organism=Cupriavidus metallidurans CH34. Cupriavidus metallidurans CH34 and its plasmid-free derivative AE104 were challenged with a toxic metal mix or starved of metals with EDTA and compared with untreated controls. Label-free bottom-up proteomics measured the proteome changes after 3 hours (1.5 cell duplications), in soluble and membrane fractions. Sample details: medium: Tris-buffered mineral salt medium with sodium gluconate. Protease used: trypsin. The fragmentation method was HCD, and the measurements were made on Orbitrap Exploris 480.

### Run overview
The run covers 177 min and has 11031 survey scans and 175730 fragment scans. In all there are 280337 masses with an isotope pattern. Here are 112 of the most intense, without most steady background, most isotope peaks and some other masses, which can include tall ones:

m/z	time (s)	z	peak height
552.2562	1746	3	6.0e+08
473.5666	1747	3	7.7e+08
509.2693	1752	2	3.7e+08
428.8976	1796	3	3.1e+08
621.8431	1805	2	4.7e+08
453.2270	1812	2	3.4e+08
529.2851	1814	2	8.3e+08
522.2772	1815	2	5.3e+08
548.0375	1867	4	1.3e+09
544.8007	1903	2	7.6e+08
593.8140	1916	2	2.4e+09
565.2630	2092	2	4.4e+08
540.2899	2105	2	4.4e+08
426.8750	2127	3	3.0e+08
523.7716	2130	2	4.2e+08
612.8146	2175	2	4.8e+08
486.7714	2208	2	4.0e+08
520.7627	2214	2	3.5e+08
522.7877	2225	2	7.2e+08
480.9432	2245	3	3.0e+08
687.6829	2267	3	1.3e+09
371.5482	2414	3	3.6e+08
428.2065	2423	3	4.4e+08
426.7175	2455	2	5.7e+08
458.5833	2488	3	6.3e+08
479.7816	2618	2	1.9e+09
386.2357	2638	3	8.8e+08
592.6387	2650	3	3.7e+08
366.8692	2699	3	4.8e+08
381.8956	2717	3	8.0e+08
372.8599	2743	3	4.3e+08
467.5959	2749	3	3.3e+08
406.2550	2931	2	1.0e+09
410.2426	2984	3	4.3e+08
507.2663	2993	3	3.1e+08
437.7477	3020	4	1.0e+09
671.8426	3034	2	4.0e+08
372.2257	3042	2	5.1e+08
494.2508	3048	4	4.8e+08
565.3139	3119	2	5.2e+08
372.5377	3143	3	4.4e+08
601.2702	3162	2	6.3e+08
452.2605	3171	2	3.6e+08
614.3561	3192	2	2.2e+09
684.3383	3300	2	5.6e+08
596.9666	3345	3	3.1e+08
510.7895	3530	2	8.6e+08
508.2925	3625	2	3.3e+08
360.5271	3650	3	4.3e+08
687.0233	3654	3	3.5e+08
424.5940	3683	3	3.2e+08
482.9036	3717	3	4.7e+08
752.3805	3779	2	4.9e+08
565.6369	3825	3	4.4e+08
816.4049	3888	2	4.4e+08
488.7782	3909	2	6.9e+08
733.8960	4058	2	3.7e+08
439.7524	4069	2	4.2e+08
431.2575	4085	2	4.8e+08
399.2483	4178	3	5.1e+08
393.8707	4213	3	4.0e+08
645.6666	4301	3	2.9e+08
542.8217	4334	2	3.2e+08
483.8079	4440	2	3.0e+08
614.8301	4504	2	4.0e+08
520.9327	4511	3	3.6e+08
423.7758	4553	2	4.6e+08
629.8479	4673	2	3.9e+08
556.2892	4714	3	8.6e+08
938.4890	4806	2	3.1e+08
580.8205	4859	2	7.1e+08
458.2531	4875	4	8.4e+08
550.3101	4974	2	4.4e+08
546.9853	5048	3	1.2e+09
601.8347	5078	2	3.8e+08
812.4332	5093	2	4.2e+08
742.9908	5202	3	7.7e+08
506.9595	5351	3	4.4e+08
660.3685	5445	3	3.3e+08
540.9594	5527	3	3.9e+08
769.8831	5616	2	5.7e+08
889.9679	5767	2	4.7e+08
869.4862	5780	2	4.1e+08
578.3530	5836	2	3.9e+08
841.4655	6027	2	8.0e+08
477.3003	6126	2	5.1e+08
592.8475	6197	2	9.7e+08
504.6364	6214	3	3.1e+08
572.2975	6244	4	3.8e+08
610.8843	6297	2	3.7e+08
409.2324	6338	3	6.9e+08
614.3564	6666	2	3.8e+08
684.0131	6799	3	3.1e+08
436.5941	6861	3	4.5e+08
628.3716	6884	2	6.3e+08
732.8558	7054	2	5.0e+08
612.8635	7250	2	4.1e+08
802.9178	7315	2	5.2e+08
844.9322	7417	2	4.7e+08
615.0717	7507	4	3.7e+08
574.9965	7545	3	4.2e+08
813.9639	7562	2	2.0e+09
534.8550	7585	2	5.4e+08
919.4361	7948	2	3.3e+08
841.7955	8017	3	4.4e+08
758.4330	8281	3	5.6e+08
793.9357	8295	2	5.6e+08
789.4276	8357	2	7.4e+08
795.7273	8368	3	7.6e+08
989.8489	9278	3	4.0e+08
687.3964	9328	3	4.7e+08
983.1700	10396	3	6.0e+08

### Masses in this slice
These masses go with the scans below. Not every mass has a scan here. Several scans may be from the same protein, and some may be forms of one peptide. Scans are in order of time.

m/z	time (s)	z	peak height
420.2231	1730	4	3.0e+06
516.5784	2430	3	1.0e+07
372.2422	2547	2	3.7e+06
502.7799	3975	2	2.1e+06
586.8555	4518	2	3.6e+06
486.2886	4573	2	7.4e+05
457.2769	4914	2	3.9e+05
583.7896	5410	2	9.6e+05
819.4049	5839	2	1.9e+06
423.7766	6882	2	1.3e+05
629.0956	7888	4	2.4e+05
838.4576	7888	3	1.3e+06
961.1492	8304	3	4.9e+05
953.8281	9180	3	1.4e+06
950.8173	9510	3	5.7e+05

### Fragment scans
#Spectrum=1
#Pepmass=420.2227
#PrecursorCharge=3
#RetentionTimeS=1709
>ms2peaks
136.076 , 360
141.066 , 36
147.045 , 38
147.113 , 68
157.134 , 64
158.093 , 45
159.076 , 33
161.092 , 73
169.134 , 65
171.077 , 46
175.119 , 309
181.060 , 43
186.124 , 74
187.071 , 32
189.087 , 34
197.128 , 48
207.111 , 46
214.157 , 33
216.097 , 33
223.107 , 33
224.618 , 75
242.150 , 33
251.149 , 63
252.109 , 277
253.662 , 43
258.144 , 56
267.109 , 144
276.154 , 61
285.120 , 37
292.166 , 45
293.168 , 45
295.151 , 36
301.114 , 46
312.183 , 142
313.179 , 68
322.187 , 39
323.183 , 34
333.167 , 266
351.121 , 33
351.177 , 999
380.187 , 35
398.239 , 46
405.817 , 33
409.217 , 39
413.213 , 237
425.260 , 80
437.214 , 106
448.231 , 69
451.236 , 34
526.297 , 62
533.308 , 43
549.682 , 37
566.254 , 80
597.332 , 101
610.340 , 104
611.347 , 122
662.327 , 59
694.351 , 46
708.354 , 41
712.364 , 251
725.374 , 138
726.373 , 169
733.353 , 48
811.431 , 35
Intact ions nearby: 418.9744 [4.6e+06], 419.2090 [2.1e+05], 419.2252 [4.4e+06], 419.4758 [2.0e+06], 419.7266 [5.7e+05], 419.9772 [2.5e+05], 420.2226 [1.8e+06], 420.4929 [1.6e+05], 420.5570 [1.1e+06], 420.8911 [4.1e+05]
Sequence: unidentified

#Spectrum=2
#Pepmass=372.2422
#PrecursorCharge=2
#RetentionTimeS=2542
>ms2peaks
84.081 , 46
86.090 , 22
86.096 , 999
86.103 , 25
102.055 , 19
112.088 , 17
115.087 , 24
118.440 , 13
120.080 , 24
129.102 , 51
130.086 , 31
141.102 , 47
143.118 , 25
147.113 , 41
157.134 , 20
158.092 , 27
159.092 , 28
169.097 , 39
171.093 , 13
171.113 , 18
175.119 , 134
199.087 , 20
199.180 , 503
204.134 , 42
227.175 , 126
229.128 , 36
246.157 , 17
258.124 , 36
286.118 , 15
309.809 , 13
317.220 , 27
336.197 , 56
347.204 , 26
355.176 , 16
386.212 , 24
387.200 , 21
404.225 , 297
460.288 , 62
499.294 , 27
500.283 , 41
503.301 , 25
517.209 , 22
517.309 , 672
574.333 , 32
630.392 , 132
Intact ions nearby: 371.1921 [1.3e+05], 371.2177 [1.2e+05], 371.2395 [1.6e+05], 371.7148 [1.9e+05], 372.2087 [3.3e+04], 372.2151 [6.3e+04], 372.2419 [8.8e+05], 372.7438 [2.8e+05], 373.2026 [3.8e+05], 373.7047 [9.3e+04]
Sequence: LLLGTAR
Match confidence: 98%
From: Thiazole synthase (thiG, Q1LS25)
Ions assigned: y1 +R at 175.119, y2 +A at 246.157, y3 +T at 347.204, y4 +G at 404.225, y5 +L at 517.309, y6 +L at 630.392, b2 +LL at 227.175, y1-NH3 at 158.092, y2-NH3 at 229.128, y4-H2O at 386.212, y4-NH3 at 387.200, y5-H2O at 499.294, y5-NH3 at 500.283, a2 at 199.180, internal-LG-CO at 143.118, internal-LG at 171.113, imm(L/I) at 86.096, imm(R-NH3) at 112.088

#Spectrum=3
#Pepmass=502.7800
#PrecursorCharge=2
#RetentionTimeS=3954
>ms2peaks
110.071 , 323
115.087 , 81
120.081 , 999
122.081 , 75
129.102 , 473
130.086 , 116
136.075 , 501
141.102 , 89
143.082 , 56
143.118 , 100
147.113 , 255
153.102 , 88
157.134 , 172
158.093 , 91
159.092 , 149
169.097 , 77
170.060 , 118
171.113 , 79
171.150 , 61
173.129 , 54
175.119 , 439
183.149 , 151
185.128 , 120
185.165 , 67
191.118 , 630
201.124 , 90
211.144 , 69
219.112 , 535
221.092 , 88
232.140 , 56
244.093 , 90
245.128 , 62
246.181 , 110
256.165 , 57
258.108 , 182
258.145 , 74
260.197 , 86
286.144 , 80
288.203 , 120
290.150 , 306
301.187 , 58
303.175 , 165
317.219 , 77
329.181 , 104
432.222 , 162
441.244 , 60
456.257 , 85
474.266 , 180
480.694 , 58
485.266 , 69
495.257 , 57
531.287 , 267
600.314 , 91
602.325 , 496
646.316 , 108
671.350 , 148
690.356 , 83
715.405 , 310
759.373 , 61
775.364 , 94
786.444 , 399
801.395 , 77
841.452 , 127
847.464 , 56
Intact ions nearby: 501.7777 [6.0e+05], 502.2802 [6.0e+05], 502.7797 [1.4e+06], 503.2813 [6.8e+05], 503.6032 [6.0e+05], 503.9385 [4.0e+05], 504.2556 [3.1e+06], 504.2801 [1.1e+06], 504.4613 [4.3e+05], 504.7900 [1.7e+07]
Sequence: AFALAVEAGR
Match confidence: 99%
From: Thiazole synthase (thiG, Q1LS25)
Ions assigned: y1 +R at 175.119, y2 +G at 232.140, y3 +A at 303.175, y4 +E at 432.222, y5 +V at 531.287, y6 +A at 602.325, y7 +L at 715.405, y8 +A at 786.444, b2 +AF at 219.112, b3 +A at 290.150, b5 +LA at 474.266, y1-NH3 at 158.093, b5-H2O at 456.257, a2 at 191.118, internal-AV-CO at 143.118, internal-AL-CO at 157.134, internal-AV at 171.113, internal-AL at 185.128, internal-ALA at 256.165, internal-EAG at 258.108, imm(F) at 120.081

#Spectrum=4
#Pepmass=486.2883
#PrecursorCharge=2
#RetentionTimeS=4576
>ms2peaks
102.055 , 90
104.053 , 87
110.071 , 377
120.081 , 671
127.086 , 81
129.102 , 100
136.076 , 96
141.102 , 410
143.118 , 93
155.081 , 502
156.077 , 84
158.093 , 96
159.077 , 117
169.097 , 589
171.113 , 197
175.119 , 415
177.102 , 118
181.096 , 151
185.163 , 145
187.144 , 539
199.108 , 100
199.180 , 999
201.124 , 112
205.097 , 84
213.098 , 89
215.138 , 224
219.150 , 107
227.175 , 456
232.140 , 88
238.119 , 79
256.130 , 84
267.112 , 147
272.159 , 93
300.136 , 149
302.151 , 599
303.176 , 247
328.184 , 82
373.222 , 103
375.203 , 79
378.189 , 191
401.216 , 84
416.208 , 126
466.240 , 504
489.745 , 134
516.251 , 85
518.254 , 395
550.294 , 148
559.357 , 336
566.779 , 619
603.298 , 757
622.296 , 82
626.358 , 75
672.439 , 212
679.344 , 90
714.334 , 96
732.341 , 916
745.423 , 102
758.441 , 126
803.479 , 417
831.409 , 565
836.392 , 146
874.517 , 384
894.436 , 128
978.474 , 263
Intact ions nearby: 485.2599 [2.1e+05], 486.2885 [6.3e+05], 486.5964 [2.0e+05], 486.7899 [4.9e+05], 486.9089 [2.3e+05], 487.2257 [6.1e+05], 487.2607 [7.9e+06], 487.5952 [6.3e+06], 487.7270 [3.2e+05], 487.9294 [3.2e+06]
Sequence: PAMITVALR
Match confidence: 99%
From: Thiazole synthase (thiG, Q1LS25)
Ions assigned: y1 +R at 175.119, y5 at 559.357, y6 +I at 672.439, y7 +M at 803.479, y8 +A at 874.517, b2 +PA at 169.097, b3 +M at 300.136, y1-NH3 at 158.093, a2 at 141.102, imm(M) at 104.053

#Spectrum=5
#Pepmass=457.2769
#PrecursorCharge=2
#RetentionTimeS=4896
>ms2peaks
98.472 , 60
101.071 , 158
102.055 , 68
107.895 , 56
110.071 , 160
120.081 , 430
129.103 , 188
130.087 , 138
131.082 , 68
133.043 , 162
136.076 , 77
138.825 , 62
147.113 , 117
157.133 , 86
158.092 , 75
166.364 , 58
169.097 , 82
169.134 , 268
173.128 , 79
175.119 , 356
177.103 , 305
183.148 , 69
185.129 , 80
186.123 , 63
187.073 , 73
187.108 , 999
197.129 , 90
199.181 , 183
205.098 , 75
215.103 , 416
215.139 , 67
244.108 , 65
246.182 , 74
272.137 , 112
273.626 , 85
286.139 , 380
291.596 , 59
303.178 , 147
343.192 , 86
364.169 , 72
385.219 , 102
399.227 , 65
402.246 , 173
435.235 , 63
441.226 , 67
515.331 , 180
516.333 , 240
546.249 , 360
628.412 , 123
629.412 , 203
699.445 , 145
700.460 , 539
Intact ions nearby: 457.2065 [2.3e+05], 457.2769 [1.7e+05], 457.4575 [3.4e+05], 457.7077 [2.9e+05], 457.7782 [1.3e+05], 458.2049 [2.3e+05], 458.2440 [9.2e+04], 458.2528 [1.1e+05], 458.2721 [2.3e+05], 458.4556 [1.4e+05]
Sequence: IDGILVQR
Match confidence: 85%
From: Acyl-CoA synthetase (Rmet_5367, Q1LCA0)
Ions assigned: y1 +R at 175.119, y2 +Q at 303.178, y3 +V at 402.246, y4 +L at 515.331, y5 +I at 628.412, b3 +IDG at 286.139, b4 +I at 399.227, y1-NH3 at 158.092, y3-NH3 at 385.219, imm(Q) at 101.071

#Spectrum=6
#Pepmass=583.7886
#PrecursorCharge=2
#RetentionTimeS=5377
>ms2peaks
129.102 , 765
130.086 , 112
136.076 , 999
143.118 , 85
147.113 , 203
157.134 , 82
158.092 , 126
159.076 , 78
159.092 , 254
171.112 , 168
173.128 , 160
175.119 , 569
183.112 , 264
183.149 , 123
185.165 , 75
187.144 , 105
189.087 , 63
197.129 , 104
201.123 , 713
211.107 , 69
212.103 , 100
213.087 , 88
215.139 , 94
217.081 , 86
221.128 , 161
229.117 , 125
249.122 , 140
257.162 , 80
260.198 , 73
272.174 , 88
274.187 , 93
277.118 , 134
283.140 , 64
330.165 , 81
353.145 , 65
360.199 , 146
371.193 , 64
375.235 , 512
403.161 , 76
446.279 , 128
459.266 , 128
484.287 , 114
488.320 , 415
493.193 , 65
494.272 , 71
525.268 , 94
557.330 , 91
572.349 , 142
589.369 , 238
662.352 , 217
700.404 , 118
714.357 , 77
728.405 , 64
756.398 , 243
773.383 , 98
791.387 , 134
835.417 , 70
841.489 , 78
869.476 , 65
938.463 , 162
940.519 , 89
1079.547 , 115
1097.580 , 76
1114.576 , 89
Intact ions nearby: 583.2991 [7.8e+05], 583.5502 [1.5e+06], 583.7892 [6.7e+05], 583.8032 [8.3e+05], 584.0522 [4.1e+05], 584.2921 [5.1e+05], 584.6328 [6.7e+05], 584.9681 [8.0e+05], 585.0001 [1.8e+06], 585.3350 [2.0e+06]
Sequence: EVFETDWIK
Match confidence: 99%
From: Thiazole synthase (thiG, Q1LS25)
Ions assigned: y1 +K at 147.113, y2 +I at 260.198, y3 +W at 446.279, y5 +TD at 662.352, y6 +E at 791.387, y7 +F at 938.463, b2 +EV at 229.117, y1-H2O at 129.102, y1-NH3 at 130.086, y6-H2O at 773.383, b2-H2O at 211.107, a2 at 201.123, internal-TDW at 403.161, internal-FETD at 493.193, imm(W) at 159.092
Looks chimeric with: KVSELYDMIHPNANETLTVR/4 at m/z 583.30, with y1 at 175.119, y2 at 274.187, y3 at 375.235, y4 at 488.320, b5 at 557.330, y5 at 589.369, b7 at 835.417, b9 at 1079.547

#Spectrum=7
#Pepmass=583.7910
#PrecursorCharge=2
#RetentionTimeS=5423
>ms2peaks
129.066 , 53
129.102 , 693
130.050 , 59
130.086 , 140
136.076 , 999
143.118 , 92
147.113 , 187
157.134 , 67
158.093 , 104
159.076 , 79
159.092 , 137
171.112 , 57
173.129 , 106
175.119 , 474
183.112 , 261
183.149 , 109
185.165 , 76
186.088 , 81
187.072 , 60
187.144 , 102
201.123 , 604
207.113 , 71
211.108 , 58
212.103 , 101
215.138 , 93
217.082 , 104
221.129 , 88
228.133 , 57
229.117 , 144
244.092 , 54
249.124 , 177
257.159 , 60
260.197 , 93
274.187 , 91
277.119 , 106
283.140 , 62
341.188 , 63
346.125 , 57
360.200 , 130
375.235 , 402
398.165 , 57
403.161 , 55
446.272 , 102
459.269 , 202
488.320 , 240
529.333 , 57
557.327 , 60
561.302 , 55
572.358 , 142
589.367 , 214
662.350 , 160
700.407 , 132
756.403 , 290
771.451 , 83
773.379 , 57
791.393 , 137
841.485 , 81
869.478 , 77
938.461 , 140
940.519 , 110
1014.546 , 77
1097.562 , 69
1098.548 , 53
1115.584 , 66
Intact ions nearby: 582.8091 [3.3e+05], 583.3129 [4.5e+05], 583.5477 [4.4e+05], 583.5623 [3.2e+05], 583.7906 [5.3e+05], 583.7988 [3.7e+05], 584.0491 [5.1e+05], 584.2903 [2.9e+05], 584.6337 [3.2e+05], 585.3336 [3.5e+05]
The same precursor as scan 6. The peaks in common include that scan's b2, y1, y2, y3, y5, y6 and y7.
Sequence: EVFETDWIK
Match confidence: 99%
From: Thiazole synthase (thiG, Q1LS25)
Ions assigned: y1 +K at 147.113, y2 +I at 260.197, y3 +W at 446.272, y4 +D at 561.302, y5 +T at 662.350, y6 +E at 791.393, y7 +F at 938.461, b2 +EV at 229.117, y1-H2O at 129.102, y1-NH3 at 130.086, y6-H2O at 773.379, b2-H2O at 211.108, a2 at 201.123, internal-ETD at 346.125, internal-TDW at 403.161, imm(W) at 159.092
Looks chimeric with: RAELASAGIAFTGAGGEAQLVANR/4 at m/z 583.31, with y1 at 175.119, y3 at 360.200, y4 at 459.269, y6 at 700.407, b8 at 756.403, y7 at 771.451, b9 at 869.478, b10 at 940.519

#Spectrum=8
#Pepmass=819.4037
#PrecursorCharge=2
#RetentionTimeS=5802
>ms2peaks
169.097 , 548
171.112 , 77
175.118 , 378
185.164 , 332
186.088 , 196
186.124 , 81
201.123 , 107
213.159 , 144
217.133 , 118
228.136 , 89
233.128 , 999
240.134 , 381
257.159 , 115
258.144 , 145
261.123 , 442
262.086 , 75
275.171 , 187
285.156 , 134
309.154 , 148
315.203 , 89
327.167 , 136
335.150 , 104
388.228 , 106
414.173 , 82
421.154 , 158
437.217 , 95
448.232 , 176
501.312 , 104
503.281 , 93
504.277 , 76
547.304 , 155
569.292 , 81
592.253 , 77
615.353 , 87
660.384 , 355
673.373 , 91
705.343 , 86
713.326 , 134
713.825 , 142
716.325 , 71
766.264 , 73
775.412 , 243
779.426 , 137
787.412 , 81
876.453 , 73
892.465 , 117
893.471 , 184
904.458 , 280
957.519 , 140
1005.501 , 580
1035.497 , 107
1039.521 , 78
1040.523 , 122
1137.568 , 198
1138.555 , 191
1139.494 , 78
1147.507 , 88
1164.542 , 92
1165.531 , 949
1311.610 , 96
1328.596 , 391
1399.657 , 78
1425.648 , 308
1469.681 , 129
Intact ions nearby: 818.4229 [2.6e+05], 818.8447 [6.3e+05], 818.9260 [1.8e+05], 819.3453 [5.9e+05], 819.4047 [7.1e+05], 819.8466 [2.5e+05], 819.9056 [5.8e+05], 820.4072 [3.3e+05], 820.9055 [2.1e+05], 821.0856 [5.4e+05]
Sequence: VLPYC(cam)TEDLVLC(cam)R
Match confidence: 99%
From: Thiazole synthase (thiG, Q1LS25)
Ions assigned: y1 +R at 175.118, y2 +C(cam) at 335.150, y3 +L at 448.232, y4 +V at 547.304, y5 +L at 660.384, y6 +D at 775.412, y7 +E at 904.458, y8 +T at 1005.501, y9 +C(cam) at 1165.531, y10 +Y at 1328.596, y11 +P at 1425.648, y11^2+ at 713.326, b2 +VL at 213.159, a2 at 185.164, internal-PYC(cam) at 421.154, internal-PYC(cam)TED at 766.264, y11^2+ isotope at 713.825

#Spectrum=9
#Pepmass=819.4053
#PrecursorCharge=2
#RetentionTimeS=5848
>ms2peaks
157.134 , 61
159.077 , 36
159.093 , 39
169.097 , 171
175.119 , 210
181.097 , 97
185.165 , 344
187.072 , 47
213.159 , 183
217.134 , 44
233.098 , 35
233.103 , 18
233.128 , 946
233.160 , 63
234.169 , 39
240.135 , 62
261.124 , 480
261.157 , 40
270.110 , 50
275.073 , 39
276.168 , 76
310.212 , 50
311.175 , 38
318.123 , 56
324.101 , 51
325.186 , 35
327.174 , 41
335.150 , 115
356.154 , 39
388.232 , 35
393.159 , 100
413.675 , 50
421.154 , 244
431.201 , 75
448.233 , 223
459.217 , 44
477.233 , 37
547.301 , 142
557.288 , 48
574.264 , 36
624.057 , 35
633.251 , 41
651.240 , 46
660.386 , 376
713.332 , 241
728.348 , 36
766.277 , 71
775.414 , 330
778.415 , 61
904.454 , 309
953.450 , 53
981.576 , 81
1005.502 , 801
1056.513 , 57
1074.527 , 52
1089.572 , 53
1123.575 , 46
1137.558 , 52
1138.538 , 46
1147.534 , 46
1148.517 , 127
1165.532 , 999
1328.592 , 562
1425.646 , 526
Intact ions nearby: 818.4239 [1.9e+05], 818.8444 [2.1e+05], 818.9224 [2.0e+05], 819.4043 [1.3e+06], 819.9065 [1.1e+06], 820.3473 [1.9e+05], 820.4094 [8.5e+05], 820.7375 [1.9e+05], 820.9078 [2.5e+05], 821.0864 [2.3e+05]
Same precursor as scan 8. Shared peaks include that scan's y5, y6, y7, y8, y9, y10, y11 and y11^2+.
Sequence: VLPYC(cam)TEDLVLC(cam)R
Match confidence: 99%
From: Thiazole synthase (thiG, Q1LS25)
Ions assigned: y1 +R at 175.119, y2 +C(cam) at 335.150, y3 +L at 448.233, y4 +V at 547.301, y5 +L at 660.386, y6 +D at 775.414, y7 +E at 904.454, y8 +T at 1005.502, y9 +C(cam) at 1165.532, y10 +Y at 1328.592, y11 +P at 1425.646, y11^2+ at 713.332, b2 +VL at 213.159, b3 +P at 310.212, y2-NH3 at 318.123, y9-H2O^2+ at 574.264, a2 at 185.165, internal-PY-CO at 233.128, internal-PY at 261.124, internal-YC(cam) at 324.101, internal-PYC(cam) at 421.154, internal-PYC(cam)TE at 651.240

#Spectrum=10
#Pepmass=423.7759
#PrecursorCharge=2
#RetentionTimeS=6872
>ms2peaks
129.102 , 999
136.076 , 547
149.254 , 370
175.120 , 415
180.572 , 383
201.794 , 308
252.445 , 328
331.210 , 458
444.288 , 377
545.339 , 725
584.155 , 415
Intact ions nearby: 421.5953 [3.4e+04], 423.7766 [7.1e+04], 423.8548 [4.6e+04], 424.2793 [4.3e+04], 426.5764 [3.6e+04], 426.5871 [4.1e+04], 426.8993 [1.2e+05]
Sequence: KPVLVYK
Match confidence: 25%
From: Acyl-CoA synthetase (Rmet_5367, Q1LCA0), if the peptide is right
Ions assigned: y1-H2O at 129.102, imm(Y) at 136.076

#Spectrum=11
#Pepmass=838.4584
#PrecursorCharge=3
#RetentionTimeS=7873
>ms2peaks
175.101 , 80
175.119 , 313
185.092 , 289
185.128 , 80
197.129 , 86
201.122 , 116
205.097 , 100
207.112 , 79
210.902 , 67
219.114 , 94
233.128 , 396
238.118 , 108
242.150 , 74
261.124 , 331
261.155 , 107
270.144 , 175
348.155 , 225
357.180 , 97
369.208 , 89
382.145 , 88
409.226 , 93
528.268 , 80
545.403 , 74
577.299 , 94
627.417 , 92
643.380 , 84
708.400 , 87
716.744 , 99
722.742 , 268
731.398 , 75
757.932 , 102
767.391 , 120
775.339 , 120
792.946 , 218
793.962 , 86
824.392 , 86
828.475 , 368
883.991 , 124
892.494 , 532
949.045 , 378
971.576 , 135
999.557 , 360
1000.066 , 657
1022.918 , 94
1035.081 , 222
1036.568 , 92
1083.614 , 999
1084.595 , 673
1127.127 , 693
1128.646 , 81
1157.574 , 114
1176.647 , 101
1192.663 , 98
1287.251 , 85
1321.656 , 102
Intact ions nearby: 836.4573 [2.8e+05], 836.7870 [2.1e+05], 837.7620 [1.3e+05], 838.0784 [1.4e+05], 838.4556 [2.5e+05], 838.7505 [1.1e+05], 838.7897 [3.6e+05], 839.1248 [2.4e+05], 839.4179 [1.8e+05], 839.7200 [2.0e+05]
Sequence: YPSPATLQAAVEASRPAMITVALR
Match confidence: 90%
From: Thiazole synthase (thiG, Q1LS25)
Ions assigned: y1 +R at 175.119, y9 at 971.576, y12^2+ +ASR at 643.380, y15^2+ +AVE at 792.946, y16^2+ +A at 828.475, y17^2+ +Q at 892.494, y18^2+ +L at 949.045, y19^2+ +T at 999.557, y20^2+ +A at 1035.081, y21^2+ +P at 1083.614, y21^3+ at 722.742, y22^2+ +S at 1127.127, b2 +YP at 261.124, b3 +S at 348.155, y17-NH3^2+ at 883.991, a2 at 233.128, internal-PS at 185.092, internal-AL at 185.128, internal-TV at 201.122, internal-LQ at 242.150, internal-PAT at 270.144, internal-SPAT at 357.180, y19^2+ isotope at 1000.066

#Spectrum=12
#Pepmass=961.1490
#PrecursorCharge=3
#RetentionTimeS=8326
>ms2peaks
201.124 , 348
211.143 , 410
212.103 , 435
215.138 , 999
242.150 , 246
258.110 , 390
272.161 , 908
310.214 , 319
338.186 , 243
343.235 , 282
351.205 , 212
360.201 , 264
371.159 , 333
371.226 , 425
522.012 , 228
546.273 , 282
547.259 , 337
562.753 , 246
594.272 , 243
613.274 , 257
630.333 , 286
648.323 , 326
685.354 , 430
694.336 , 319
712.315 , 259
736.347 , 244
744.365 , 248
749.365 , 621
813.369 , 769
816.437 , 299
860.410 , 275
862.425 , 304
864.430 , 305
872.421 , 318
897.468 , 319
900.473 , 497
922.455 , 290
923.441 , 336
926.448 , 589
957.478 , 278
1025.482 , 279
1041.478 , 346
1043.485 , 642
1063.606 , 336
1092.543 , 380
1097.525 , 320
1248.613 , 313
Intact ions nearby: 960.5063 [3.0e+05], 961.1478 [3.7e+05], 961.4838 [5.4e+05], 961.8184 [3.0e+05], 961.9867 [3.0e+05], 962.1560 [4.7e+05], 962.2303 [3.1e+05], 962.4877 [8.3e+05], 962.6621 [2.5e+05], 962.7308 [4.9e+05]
Sequence: TLGVPVLPNTAGC(cam)FTAQEVITTAM(ox)M(ox)AR
Match confidence: 90%
From: Thiazole synthase (thiG, Q1LS25)
Ions assigned: y6 at 712.315, y7 +T at 813.369, y8 +I at 926.448, b2 +TL at 215.138, b3 +G at 272.161, b4 +V at 371.226, b11 at 1063.606, y7-CH4SO at 749.365, a4 at 343.235, internal-PVL at 310.214

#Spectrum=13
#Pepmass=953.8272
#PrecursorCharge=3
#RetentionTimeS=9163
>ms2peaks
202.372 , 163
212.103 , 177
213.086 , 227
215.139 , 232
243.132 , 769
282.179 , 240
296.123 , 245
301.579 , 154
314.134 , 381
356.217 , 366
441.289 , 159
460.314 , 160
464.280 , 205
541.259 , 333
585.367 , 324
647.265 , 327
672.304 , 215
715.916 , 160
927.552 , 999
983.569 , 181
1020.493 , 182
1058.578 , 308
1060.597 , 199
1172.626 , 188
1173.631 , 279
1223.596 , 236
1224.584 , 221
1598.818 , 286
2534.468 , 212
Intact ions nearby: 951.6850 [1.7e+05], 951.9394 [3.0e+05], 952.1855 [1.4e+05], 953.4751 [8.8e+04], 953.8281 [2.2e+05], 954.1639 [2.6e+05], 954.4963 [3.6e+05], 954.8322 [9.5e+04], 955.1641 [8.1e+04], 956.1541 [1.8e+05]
Sequence: LELIGDDYTLQPDTLNMPAVAETLVK
Match confidence: 90%
From: Thiazole synthase (thiG, Q1LS25)
Ions assigned: y4 at 460.314, y9 at 927.552, y9^2+ at 464.280, y10 +M at 1058.578, y11 +N at 1172.626, y15 at 1598.818, b2 +LE at 243.132, b3 +L at 356.217, b9 at 1020.493, a2 at 215.139, internal-PD at 213.086, internal-PDT-H2O at 296.123, internal-PDT at 314.134, internal-PDTLN at 541.259, internal-PDTLNM at 672.304

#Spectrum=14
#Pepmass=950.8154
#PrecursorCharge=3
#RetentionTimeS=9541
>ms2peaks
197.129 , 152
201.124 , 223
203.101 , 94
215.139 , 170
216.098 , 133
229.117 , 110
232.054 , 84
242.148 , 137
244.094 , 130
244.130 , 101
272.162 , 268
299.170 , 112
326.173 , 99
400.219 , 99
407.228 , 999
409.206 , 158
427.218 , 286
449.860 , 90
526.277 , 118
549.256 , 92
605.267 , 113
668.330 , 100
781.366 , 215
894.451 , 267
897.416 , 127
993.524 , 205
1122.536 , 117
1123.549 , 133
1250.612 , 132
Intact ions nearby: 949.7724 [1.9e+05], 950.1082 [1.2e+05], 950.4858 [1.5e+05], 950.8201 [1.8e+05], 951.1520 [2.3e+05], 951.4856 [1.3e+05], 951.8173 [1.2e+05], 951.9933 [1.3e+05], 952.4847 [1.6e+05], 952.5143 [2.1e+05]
Sequence: TLGVPVLPNTAGC(cam)FTAQEVITTAMMAR as its M+1 isotope
Match confidence: 55%
Lower-ranked matches: TLGVPVLPN(deam)TAGC(cam)FTAQEVITTAMMAR (5%)
The 1 Da shift has two readings: isotope or deamidation.
From: Thiazole synthase (thiG, Q1LS25), if the peptide is right
Ions assigned for the leading candidate: y7 at 781.366, y8 +I at 894.451, y9 +V at 993.524, y11 +QE at 1250.612, b2 +TL at 215.139, b3 +G at 272.162, b2-H2O at 197.129

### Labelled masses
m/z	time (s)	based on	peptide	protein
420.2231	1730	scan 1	unknown	-
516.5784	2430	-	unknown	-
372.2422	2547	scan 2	LLLGTAR	thiG
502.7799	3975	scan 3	AFALAVEAGR	thiG
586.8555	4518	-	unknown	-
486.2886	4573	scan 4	PAMITVALR	thiG
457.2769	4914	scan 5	IDGILVQR	Acyl-CoA synthetase (Q1LCA0)
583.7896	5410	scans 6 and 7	EVFETDWIK	thiG
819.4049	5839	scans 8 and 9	VLPYC(cam)TEDLVLC(cam)R	thiG
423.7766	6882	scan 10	KPVLVYK (only a guess)	Acyl-CoA synthetase (Q1LCA0), if the peptide is right
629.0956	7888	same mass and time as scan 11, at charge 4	YPSPATLQAAVEASRPAMITVALR	thiG
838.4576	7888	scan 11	YPSPATLQAAVEASRPAMITVALR	thiG
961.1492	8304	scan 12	TLGVPVLPNTAGC(cam)FTAQEVITTAM(ox)M(ox)AR	thiG
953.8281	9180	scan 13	LELIGDDYTLQPDTLNMPAVAETLVK	thiG
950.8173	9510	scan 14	TLGVPVLPNTAGC(cam)FTAQEVITTAMMAR as its M+1 isotope (uncertain)	thiG, if the peptide is right

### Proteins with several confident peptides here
- Scans 2, 3, 4, 6, 7, 8, 9, 11, 12 and 13: 8 peptides of Thiazole synthase (thiG, Q1LS25). These scans cover residues 24-54, 78-139, 144-156 and 238-247 of its 282 residues. Scan 14 may belong here too.